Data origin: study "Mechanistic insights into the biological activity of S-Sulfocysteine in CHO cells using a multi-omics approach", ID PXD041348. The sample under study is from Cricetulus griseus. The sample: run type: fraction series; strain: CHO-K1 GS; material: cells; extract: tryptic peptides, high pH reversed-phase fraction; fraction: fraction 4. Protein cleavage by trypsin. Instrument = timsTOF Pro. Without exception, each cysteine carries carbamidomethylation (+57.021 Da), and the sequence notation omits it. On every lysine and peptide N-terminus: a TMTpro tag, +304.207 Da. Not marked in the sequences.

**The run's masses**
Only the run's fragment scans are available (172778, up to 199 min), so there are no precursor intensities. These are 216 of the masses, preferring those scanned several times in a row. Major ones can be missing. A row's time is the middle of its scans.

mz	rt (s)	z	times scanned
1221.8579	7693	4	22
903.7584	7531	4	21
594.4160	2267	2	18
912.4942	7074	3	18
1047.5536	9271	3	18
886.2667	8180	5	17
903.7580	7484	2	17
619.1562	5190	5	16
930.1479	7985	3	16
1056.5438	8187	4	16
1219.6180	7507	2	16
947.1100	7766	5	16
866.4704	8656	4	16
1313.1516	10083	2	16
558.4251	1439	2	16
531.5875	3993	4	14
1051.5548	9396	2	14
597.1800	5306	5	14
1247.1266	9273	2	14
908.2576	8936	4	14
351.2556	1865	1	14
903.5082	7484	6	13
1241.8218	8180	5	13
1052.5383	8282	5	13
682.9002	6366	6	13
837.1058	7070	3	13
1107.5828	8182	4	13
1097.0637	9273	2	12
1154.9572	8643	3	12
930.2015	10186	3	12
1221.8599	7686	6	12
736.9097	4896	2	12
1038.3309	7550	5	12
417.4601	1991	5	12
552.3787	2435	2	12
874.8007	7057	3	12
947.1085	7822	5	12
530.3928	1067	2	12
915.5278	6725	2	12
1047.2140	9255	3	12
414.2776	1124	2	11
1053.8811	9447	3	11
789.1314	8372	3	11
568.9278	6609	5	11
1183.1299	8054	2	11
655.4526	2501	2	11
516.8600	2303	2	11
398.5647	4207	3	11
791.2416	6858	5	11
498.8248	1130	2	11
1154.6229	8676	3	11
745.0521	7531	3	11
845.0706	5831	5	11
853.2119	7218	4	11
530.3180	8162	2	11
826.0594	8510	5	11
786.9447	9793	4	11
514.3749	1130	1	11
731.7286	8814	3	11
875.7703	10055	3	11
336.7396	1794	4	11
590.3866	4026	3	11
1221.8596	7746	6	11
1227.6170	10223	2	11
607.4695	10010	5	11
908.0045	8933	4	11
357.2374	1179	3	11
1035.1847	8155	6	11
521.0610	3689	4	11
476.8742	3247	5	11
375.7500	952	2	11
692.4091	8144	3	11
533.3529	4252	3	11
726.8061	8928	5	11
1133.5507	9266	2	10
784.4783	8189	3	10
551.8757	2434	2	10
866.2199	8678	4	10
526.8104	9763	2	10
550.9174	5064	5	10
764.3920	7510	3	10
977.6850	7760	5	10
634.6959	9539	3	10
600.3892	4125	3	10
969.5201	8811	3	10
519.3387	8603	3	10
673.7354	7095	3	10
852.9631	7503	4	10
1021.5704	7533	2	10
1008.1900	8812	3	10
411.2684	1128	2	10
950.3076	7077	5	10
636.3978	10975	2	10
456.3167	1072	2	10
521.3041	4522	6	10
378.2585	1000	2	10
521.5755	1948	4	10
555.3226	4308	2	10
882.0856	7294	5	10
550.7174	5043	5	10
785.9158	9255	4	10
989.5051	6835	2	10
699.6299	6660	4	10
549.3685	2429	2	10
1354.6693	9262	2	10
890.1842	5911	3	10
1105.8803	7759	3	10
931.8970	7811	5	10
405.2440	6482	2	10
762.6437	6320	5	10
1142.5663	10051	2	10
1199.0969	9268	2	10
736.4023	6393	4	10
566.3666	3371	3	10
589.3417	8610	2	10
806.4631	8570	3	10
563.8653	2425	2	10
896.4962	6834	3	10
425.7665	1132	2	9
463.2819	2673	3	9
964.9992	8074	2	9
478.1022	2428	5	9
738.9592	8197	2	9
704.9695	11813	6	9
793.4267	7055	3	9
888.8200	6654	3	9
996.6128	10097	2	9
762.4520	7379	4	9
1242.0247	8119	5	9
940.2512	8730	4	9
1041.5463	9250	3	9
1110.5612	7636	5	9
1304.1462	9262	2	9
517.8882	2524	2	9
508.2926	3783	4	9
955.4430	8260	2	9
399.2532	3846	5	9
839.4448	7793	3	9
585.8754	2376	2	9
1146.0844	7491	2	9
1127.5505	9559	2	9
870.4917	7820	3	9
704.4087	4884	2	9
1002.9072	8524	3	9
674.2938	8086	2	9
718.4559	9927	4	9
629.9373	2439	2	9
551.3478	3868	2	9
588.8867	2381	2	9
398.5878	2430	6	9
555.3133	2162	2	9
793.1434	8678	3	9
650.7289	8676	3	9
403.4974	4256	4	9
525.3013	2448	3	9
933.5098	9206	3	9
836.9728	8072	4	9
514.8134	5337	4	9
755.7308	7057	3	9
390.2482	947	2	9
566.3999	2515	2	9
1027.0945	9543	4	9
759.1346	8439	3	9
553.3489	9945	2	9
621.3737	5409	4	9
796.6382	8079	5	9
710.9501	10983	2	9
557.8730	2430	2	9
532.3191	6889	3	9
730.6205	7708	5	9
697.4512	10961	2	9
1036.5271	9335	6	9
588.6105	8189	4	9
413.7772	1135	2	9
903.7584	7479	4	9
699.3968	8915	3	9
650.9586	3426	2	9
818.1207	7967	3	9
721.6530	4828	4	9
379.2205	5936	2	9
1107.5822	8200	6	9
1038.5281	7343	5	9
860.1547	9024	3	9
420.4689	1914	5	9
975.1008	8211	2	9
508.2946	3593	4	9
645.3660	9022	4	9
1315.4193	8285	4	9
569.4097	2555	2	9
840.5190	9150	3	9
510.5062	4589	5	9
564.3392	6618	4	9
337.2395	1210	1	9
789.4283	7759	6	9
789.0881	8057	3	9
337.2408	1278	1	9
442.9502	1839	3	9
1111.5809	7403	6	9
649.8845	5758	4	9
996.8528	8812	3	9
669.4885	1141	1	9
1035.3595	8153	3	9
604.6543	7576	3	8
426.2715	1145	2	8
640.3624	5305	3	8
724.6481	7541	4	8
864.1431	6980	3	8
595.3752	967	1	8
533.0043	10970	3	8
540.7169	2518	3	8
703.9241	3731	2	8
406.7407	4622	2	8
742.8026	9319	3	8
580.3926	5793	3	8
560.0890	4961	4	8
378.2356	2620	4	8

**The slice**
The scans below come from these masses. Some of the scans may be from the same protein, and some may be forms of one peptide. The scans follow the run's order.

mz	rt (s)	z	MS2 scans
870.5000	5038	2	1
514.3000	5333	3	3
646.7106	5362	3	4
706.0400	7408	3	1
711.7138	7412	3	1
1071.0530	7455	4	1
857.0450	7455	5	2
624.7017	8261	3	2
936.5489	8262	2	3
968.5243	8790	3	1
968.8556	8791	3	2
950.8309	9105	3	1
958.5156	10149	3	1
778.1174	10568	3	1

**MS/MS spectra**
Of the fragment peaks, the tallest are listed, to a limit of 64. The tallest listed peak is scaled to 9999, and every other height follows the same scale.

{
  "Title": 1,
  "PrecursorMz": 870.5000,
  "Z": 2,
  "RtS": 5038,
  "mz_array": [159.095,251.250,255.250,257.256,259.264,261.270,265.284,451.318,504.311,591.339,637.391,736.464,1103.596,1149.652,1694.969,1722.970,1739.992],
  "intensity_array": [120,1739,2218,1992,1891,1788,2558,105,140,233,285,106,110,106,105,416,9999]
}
Fragment assignments: 451.318 is y1; 504.311 is b2; 591.339 is b3; 637.391 is y2; 736.464 is y3; 1103.596 is b8; 1149.652 is y7; 1739.992 is precursor
Proposed peptides:
1. QASPTNTVWK - 0.90
Protein: NTF2-related export protein (Nxt1, G3I3T3)

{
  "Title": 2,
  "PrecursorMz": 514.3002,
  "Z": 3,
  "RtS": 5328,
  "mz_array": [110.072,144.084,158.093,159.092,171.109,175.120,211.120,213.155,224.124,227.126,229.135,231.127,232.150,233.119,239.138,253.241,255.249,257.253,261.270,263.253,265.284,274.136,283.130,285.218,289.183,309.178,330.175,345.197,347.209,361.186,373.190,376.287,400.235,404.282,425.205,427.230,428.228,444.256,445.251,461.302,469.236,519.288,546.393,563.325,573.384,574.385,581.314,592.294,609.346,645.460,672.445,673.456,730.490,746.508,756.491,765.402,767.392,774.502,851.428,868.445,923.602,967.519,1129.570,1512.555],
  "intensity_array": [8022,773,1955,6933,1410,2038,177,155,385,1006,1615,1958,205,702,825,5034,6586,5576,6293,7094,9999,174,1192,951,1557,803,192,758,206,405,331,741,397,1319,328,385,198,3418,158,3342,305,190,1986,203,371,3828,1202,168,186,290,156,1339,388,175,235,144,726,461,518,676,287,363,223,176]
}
Fragment assignments: 110.072 is immonium H; 158.093 is y1-NH3; 159.092 is immonium W; 175.120 is y1; 330.175 is y3-NH3; 347.209 is y3; 376.287 is a1; 404.282 is b1; 427.230 is y4-NH3; 444.256 is y4; 461.302 is b2; 546.393 is a3; 574.385 is b3; 581.314 is y5; 645.460 is a4; 673.456 is b4; 746.508 is a5; 756.491 is b5-H2O; 767.392 is y6; 774.502 is b5; 851.428 is y7-NH3; 868.445 is y7; 967.519 is y8
Proposed peptides:
1. VGIVTWHPTAR - 0.99
Protein: Coronin (Coro1b, G3I3Z5)

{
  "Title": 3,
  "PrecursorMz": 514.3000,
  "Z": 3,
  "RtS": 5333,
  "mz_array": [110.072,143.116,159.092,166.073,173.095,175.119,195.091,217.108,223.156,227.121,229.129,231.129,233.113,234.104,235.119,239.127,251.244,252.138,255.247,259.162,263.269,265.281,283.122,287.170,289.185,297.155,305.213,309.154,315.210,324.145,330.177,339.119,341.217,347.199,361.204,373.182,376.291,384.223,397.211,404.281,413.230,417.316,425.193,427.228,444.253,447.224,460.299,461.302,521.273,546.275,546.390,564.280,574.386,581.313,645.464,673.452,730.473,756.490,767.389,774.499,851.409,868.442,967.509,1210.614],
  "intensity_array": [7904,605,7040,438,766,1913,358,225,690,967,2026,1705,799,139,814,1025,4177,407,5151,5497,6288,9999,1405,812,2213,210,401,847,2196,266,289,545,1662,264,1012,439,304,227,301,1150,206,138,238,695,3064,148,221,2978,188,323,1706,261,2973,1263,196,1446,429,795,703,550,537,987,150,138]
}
Same precursor as scan 2 and at about the same time. The peaks in common include that scan's b4, b5, y1, y4, y5, y6, y7 and y8.
Fragment assignments: 110.072 is immonium H; 159.092 is immonium W; 175.119 is y1; 229.129 is y2-NH3; 235.119 is HP internal; 305.213 is cleaved tag; 324.145 is WH internal; 330.177 is y3-NH3; 347.199 is y3; 376.291 is a1; 404.281 is b1; 425.193 is TWH internal; 427.228 is y4-NH3; 444.253 is y4; 461.302 is b2; 546.390 is a3; 564.280 is y5-NH3; 574.386 is b3; 581.313 is y5; 673.452 is b4; 756.490 is b5-H2O; 767.389 is y6; 774.499 is b5; 851.409 is y7-NH3; 868.442 is y7; 967.509 is y8
Proposed peptides:
1. VGIVTWHPTAR - 0.99
Protein: Coronin (Coro1b, G3I3Z5)

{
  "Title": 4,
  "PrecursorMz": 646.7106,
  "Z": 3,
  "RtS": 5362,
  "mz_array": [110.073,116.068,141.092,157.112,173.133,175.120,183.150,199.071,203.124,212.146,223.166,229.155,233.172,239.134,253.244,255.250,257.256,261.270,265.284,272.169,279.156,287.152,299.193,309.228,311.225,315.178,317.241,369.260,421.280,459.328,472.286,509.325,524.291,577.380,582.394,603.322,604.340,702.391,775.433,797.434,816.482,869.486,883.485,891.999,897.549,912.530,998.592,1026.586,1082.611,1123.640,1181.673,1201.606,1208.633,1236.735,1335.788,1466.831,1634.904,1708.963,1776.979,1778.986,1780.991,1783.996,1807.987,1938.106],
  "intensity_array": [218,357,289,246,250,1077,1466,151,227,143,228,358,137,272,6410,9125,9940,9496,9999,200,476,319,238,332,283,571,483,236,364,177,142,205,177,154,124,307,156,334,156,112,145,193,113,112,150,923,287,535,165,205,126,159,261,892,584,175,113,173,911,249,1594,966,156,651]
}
Fragment assignments: 175.120 is y1; 272.169 is y2; 369.260 is b1 2+; 472.286 is y4; 603.322 is y5; 702.391 is y6; 775.433 is b8-H2O 2+; 897.549 is b2; 912.530 is y8; 998.592 is a3; 1026.586 is b3; 1123.640 is b4; 1201.606 is y10; 1236.735 is b5; 1335.788 is b6; 1466.831 is b7; 1938.106 is precursor
Proposed peptides:
1. KCEPIVMTVPR - 0.90
Protein: Coronin (Coro1b, G3I3Z5)

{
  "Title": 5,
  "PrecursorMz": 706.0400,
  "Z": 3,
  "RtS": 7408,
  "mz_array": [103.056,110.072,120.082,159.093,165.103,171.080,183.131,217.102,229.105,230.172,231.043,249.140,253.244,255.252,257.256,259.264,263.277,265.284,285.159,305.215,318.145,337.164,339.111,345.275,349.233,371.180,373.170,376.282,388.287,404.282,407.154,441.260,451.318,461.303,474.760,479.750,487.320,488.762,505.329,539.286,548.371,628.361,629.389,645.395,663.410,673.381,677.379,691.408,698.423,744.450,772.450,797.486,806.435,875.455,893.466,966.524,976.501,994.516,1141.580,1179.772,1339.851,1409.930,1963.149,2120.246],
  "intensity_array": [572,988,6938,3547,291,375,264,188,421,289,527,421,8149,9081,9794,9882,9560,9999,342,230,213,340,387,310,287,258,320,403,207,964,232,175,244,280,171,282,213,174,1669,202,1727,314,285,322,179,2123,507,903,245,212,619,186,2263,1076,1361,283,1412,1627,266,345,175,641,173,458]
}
Fragment assignments: 120.082 is immonium F; 159.093 is immonium W; 305.215 is cleaved tag; 404.282 is b1; 451.318 is y1; 479.750 is y6-NH3 2+; 487.320 is b2-H2O; 505.329 is b2; 548.371 is y2; 628.361 is y3-NH3; 663.410 is a3; 691.408 is b3; 744.450 is y4; 806.435 is b4; 875.455 is b5-H2O; 893.466 is b5; 966.524 is a6; 976.501 is b6-H2O; 994.516 is b6; 1141.580 is b7
Proposed peptides:
1. VTWDSTFCAVN(-nh3)PK - 0.75
Protein: Coronin (Coro1b, G3I3Z5), if the peptide is right

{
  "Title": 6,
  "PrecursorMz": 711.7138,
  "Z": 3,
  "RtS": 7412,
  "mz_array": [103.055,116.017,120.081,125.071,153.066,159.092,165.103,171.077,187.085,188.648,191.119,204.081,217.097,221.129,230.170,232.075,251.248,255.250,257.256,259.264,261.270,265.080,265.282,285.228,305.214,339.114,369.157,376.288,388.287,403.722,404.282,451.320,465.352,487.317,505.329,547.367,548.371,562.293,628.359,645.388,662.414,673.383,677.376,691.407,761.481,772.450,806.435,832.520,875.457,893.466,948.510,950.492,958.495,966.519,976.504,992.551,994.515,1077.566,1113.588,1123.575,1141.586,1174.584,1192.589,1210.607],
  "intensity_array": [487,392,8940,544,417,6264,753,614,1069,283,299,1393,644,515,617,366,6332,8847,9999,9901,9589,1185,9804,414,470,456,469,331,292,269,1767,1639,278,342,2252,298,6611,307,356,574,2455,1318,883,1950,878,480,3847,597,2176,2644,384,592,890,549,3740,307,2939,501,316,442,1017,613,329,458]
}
Fragment assignments: 120.081 is immonium F; 159.092 is immonium W; 204.081 is CA-CO internal; 232.075 is CA internal; 305.214 is cleaved tag; 376.288 is a1; 404.282 is b1; 451.320 is y1; 487.317 is b2-H2O; 505.329 is b2; 548.371 is y2; 645.388 is y3-NH3; 662.414 is y3; 691.407 is b3; 761.481 is y4; 806.435 is b4; 832.520 is y5; 875.457 is b5-H2O; 893.466 is b5; 966.519 is a6; 976.504 is b6-H2O; 992.551 is y6; 994.515 is b6; 1113.588 is a7; 1123.575 is b7-H2O; 1141.586 is b7
Proposed peptides:
1. VTWDSTFCAVNPK - 0.99
Protein: Coronin (Coro1b, G3I3Z5)

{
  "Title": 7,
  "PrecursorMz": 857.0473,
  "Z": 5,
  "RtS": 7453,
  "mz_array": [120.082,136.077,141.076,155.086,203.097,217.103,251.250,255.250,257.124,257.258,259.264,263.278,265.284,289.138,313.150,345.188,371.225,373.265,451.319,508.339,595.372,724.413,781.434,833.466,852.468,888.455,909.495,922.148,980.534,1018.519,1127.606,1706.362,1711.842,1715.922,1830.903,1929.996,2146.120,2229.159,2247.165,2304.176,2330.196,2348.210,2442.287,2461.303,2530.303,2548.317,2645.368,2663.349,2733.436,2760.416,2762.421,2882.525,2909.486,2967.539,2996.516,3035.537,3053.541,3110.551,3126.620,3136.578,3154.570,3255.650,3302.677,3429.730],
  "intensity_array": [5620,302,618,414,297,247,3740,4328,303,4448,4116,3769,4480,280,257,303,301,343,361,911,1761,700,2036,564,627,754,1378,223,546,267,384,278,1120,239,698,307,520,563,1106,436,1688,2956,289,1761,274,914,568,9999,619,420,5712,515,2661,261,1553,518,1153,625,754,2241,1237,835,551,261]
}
Fragment assignments: 120.082 is immonium F; 257.124 is AGAG internal; 313.150 is PGAS internal; 451.319 is y1; 508.339 is y2; 595.372 is y3; 724.413 is y4; 781.434 is y5; 833.466 is b5; 852.468 is y6; 888.455 is b24 3+; 909.495 is y7; 980.534 is y8; 1018.519 is b28 3+; 1127.606 is y9; 1706.362 is b32-H2O 2+; 2146.120 is b19; 2229.159 is b20-H2O; 2247.165 is b20; 2330.196 is b21-H2O; 2348.210 is b21; 2461.303 is b22; 2530.303 is b23-H2O; 2548.317 is b23; 2645.368 is b24-H2O; 2663.349 is b24; 2762.421 is b25; 2909.486 is b26; 2996.516 is b27; 3035.537 is b28-H2O; 3053.541 is b28; 3136.578 is b29-H2O; 3154.570 is b29; 3429.730 is b32
Proposed peptides:
1. NVLSDSRPASSSRPGASTATTISDVFSGTFAGAGESGK - 0.99
Protein: Coronin (Coro1b, G3I3Z5)

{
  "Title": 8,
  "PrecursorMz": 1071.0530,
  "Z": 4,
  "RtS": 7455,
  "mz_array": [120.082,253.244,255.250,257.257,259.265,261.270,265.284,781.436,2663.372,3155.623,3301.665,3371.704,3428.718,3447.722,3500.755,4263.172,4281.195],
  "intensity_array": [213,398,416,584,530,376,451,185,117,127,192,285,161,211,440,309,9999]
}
Fragment assignments: 120.082 is immonium F; 781.436 is y5; 2663.372 is b24; 3301.665 is b30; 3500.755 is b33; 4281.195 is precursor
Proposed peptides:
1. NVLSDSRPASSSRPGASTATTISDVFSGTFAGAGESGK - 0.60
Protein: Coronin (Coro1b, G3I3Z5), if the peptide is right

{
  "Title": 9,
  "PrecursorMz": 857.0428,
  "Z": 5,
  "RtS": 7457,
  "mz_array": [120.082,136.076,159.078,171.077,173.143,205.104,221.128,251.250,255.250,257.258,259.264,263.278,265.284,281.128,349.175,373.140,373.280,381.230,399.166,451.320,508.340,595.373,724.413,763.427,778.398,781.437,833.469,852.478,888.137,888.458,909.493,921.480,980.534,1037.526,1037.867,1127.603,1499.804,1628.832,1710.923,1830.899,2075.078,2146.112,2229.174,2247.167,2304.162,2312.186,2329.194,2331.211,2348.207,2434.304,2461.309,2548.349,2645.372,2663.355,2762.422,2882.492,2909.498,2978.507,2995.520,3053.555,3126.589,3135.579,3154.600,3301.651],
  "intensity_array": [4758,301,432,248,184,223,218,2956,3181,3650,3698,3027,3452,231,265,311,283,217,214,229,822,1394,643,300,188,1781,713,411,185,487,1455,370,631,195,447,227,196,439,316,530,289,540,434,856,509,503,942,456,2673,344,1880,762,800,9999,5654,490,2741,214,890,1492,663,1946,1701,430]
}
Same precursor as scan 7 and at about the same time. Recurring here: scan 7's y2, y3, y4, y5, y6, y7, y8 and y9.
Fragment assignments: 120.082 is immonium F; 159.078 is AS internal; 451.320 is y1; 508.340 is y2; 595.373 is y3; 724.413 is y4; 763.427 is y5-H2O; 781.437 is y5; 833.469 is b5; 852.478 is y6; 888.458 is b24 3+; 909.493 is y7; 921.480 is b25 3+; 980.534 is y8; 1127.603 is y9; 2075.078 is b18; 2146.112 is b19; 2229.174 is b20-H2O; 2247.167 is b20; 2348.207 is b21; 2461.309 is b22; 2548.349 is b23; 2663.355 is b24; 2762.422 is b25; 2909.498 is b26; 2978.507 is b27-H2O; 3053.555 is b28; 3126.589 is a29; 3154.600 is b29; 3301.651 is b30
Proposed peptides:
1. NVLSDSRPASSSRPGASTATTISDVFSGTFAGAGESGK - 0.99
Protein: Coronin (Coro1b, G3I3Z5)

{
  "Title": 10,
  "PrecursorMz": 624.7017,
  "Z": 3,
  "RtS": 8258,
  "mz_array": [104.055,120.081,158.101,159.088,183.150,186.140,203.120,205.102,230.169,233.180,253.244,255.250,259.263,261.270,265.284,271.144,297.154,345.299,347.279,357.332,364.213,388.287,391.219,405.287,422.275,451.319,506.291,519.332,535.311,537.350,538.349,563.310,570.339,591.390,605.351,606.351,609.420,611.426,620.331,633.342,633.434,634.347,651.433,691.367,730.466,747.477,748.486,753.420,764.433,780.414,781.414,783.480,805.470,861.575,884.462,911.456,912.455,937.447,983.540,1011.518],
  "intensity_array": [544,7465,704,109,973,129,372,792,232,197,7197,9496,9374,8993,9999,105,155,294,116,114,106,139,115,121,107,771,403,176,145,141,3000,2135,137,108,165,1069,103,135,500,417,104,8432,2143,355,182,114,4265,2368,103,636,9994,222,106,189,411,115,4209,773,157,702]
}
Fragment assignments: 104.055 is immonium M; 120.081 is immonium F; 451.319 is y1; 506.291 is b3; 535.311 is a4; 538.349 is y2; 563.310 is b4; 606.351 is a5; 634.347 is b5; 651.433 is y3; 748.486 is y4; 753.420 is a6; 781.414 is b6; 861.575 is y5; 884.462 is a7; 912.455 is b7; 1011.518 is b8
Proposed peptides:
1. SGGGAFMVLPLSK - 0.99
Protein: Coronin (Coro1b, G3I3Z5)

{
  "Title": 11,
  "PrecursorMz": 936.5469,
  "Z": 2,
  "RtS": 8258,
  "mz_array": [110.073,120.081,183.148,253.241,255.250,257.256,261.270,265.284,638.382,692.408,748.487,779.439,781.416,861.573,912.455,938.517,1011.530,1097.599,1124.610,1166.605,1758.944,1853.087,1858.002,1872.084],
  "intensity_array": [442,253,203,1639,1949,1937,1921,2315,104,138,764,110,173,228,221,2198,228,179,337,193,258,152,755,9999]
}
The same neutral mass as scan 10, at another charge and at about the same time. Recurring here: that scan's b6, b7, b8, y4 and y5.
Fragment assignments: 120.081 is immonium F; 748.487 is y4; 781.416 is b6; 861.573 is y5; 912.455 is b7; 1011.530 is b8; 1124.610 is b9; 1872.084 is precursor
Proposed peptides:
1. SGGGAFMVLPLSK - 0.90
Protein: Coronin (Coro1b, G3I3Z5)

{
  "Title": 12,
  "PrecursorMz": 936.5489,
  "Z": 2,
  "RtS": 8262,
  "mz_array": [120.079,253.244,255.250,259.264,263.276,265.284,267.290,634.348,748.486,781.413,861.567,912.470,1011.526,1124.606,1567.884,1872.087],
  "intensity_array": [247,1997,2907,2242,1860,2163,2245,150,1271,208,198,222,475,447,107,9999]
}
The same neutral mass as scan 10, at another charge and at about the same time. Shared peaks include scan 10's b5, b6, b7, b8, y4 and y5.
Fragment assignments: 120.079 is immonium F; 634.348 is b5; 748.486 is y4; 781.413 is b6; 861.567 is y5; 912.470 is b7; 1011.526 is b8; 1124.606 is b9; 1872.087 is precursor
Proposed peptides:
1. SGGGAFMVLPLSK - 0.90
Protein: Coronin (Coro1b, G3I3Z5)

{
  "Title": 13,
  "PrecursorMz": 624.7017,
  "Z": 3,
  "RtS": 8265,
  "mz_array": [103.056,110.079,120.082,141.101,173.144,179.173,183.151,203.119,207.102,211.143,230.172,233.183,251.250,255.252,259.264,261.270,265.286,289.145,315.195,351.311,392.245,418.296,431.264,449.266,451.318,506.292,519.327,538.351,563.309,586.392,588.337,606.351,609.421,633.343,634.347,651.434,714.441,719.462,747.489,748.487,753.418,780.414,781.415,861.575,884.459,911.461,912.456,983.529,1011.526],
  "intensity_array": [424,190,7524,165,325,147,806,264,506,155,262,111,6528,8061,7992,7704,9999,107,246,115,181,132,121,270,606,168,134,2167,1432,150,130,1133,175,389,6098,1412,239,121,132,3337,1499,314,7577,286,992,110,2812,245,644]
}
The same precursor as scan 10 and at about the same time. Recurring here: scan 10's b6, b7, b8, y1, y2, y3, y4 and y5.
Fragment assignments: 120.082 is immonium F; 211.143 is LP internal; 392.245 is b1; 449.266 is b2; 451.318 is y1; 506.292 is b3; 538.351 is y2; 563.309 is b4; 606.351 is a5; 634.347 is b5; 651.434 is y3; 748.487 is y4; 753.418 is a6; 781.415 is b6; 861.575 is y5; 884.459 is a7; 912.456 is b7; 983.529 is a8; 1011.526 is b8
Proposed peptides:
1. SGGGAFMVLPLSK - 0.99
Protein: Coronin (Coro1b, G3I3Z5)

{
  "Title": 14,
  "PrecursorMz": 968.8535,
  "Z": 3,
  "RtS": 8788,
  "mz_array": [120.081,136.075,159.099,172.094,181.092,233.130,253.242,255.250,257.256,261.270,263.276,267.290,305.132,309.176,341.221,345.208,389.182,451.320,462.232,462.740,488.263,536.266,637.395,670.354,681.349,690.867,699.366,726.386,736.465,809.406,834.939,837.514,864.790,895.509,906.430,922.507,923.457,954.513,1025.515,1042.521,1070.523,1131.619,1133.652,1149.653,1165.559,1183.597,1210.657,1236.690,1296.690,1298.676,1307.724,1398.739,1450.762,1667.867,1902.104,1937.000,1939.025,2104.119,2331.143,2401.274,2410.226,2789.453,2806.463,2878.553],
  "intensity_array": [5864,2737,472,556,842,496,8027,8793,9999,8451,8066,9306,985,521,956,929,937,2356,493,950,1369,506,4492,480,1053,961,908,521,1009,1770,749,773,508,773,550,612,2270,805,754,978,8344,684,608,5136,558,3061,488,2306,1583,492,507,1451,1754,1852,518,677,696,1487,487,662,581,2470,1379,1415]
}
Fragment assignments: 120.081 is immonium F; 451.320 is y1; 637.395 is y2; 681.349 is b3; 736.465 is y3; 809.406 is b4; 837.514 is y4; 906.430 is b5-NH3; 923.457 is b5; 1042.521 is a6; 1070.523 is b6; 1149.653 is y7; 1183.597 is b7; 1236.690 is y8; 1296.690 is b8; 1307.724 is y9; 1450.762 is b10-H2O; 1667.867 is b12
Proposed peptides:
1. DFNQNFILTAQASPTNTVWK via the M+1 peak - 0.98
Protein: NTF2-related export protein (Nxt1, G3I3T3)

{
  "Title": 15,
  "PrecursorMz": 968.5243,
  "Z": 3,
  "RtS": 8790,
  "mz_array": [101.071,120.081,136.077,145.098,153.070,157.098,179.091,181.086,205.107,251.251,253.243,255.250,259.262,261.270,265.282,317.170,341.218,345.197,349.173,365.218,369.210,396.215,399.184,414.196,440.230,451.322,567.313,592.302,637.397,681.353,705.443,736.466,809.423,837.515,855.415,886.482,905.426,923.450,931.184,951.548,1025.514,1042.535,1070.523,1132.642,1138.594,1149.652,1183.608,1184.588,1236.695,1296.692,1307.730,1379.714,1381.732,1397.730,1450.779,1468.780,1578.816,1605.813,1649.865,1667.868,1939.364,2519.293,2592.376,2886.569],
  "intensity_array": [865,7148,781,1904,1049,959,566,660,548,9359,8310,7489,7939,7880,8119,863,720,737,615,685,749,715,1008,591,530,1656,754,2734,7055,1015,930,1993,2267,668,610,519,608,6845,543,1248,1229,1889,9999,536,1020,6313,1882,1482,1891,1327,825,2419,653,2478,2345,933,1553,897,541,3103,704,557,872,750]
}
Compared with scan 1, this peptide measures about 1163.57 Da heavier. Recurring here: scan 1's y1, y2, y3 and y7. Moved by the same mass: that scan's b2 to 1667.868 (b12 here).
Fragment assignments: 101.071 is immonium Q; 120.081 is immonium F; 414.196 is PTNT internal; 451.322 is y1; 567.313 is b2; 637.397 is y2; 681.353 is b3; 736.466 is y3; 809.423 is b4; 837.515 is y4; 923.450 is b5; 951.548 is y5; 1042.535 is a6; 1070.523 is b6; 1132.642 is y7-NH3; 1149.652 is y7; 1183.608 is b7; 1236.695 is y8; 1296.692 is b8; 1307.730 is y9; 1379.714 is b9-H2O; 1397.730 is b9; 1450.779 is b10-H2O; 1468.780 is b10; 1578.816 is b11-H2O; 1649.865 is b12-H2O; 1667.868 is b12
Proposed peptides:
1. DFNQNFILTAQASPTNTVWK - 0.99
Protein: NTF2-related export protein (Nxt1, G3I3T3)

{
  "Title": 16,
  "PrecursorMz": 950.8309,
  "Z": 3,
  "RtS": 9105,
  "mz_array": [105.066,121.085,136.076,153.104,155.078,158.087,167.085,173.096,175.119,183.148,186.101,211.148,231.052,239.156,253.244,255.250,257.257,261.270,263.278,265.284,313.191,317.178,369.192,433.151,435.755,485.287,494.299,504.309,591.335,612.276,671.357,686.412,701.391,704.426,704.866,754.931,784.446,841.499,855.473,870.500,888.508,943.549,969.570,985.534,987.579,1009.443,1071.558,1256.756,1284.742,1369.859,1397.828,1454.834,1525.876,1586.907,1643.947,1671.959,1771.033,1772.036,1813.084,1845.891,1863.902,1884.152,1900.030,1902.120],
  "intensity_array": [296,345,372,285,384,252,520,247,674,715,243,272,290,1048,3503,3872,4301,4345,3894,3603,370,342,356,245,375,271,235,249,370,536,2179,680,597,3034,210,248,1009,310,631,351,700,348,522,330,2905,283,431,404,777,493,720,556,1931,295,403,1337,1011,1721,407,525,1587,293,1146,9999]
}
Fragment assignments: 136.076 is immonium Y; 175.119 is y1; 494.299 is PSVPL internal; 504.309 is b2; 591.335 is b3; 671.357 is y5; 686.412 is b4-H2O; 704.426 is b4; 784.446 is y6; 855.473 is y7; 870.500 is b6-H2O; 888.508 is b6; 969.570 is b7-H2O; 987.579 is b7; 1071.558 is y9; 1256.756 is a10; 1284.742 is b10; 1845.891 is y16-H2O; 1863.902 is y16
Proposed peptides:
1. AQSLPSVPLSCATYSEALPNWVR - 0.99
Protein: Patatin-like phospholipase domain-containing protein 2 (Pnpla2, G3I3H3)

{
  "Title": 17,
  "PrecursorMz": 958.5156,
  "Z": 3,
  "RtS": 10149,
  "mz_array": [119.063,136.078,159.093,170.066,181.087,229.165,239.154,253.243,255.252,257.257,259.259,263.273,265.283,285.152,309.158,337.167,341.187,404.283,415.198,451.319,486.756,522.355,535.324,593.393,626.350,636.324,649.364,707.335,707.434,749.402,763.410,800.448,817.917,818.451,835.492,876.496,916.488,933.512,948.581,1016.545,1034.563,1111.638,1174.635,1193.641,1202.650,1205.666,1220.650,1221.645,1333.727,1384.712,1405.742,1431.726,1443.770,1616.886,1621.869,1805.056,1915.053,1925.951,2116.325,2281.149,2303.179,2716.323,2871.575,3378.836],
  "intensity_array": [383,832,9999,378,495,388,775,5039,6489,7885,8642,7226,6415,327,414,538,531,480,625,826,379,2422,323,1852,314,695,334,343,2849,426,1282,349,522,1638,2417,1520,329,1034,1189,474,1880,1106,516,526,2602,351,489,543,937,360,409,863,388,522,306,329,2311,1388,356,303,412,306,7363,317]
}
Fragment assignments: 136.078 is immonium Y; 159.093 is immonium W; 404.283 is b1; 415.198 is WID internal; 451.319 is y1; 522.355 is y2; 535.324 is b2; 593.393 is y3; 649.364 is b3; 707.434 is y4; 763.410 is b4; 818.451 is y11-H2O 2+; 835.492 is y5; 876.496 is b5; 916.488 is b6-NH3; 933.512 is b6; 948.581 is y6; 1016.545 is b7-H2O; 1034.563 is b7; 1111.638 is y7; 1220.650 is b8; 1221.645 is b8 isotope; 1333.727 is b9; 1431.726 is b10-NH3; 1925.951 is b13; 2281.149 is b16
Proposed peptides:
1. VMNNLGTWIDWQYLQNAAK - 0.99
Protein: E3 ubiquitin-protein ligase ARIH2 (Arih2, A0A9J7FZA1)

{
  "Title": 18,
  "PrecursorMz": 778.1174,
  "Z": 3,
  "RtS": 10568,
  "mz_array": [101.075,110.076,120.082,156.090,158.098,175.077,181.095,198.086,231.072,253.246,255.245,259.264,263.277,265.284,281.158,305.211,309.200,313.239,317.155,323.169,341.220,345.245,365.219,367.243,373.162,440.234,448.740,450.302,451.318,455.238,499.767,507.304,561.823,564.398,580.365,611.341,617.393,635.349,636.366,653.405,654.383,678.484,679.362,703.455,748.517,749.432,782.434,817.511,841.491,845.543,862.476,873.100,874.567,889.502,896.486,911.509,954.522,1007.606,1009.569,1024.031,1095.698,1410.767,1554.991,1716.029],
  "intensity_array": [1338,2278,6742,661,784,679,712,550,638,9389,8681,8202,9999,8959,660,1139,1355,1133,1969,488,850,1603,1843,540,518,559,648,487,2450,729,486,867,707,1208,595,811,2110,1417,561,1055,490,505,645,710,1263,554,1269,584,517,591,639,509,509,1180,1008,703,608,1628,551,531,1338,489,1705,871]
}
Fragment assignments: 120.082 is immonium F; 305.211 is cleaved tag; 451.318 is y1; 507.304 is b2; 564.398 is y2; 636.366 is b3-H2O; 654.383 is b3; 748.517 is y4; 782.434 is b4; 896.486 is b5; 1007.606 is y6-NH3; 1009.569 is b6
Proposed peptides:
1. TTFQNLIEGFEALLK - 0.99
Protein: Tyrosine-protein kinase (Jak1, A0A8C2LLJ5)

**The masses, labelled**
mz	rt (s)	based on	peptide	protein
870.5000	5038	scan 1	QASPTNTVWK	Nxt1
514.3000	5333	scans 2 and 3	VGIVTWHPTAR	Coro1b
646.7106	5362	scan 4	KCEPIVMTVPR	Coro1b
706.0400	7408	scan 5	VTWDSTFCAVN(-nh3)PK (uncertain)	Coro1b, if the peptide is right
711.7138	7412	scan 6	VTWDSTFCAVNPK	Coro1b
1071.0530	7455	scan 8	NVLSDSRPASSSRPGASTATTISDVFSGTFAGAGESGK (uncertain)	Coro1b, if the peptide is right
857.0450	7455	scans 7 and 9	NVLSDSRPASSSRPGASTATTISDVFSGTFAGAGESGK	Coro1b
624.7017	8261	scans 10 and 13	SGGGAFMVLPLSK	Coro1b
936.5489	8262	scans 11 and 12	SGGGAFMVLPLSK	Coro1b
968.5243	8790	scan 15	DFNQNFILTAQASPTNTVWK	Nxt1
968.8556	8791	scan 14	DFNQNFILTAQASPTNTVWK via the M+1 peak	Nxt1
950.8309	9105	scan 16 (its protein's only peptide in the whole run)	AQSLPSVPLSCATYSEALPNWVR	Pnpla2 (rests on one peptide)
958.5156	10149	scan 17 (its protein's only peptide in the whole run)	VMNNLGTWIDWQYLQNAAK	Arih2 (rests on one peptide)
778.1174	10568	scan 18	TTFQNLIEGFEALLK	Jak1

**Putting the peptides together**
- Scans 1, 14 and 15: 2 peptides of NTF2-related export protein (Nxt1, G3I3T3). These scans cover residues 108-127 of its 140 residues.
- Scans 2, 3, 4, 6, 7, 9, 10, 11, 12 and 13: 5 peptides of Coronin (Coro1b, G3I3Z5). These scans cover residues 34-46, 55-67, 135-145, 344-354 and 410-447 of its 484 residues. Scans 5 and 8 may belong here too.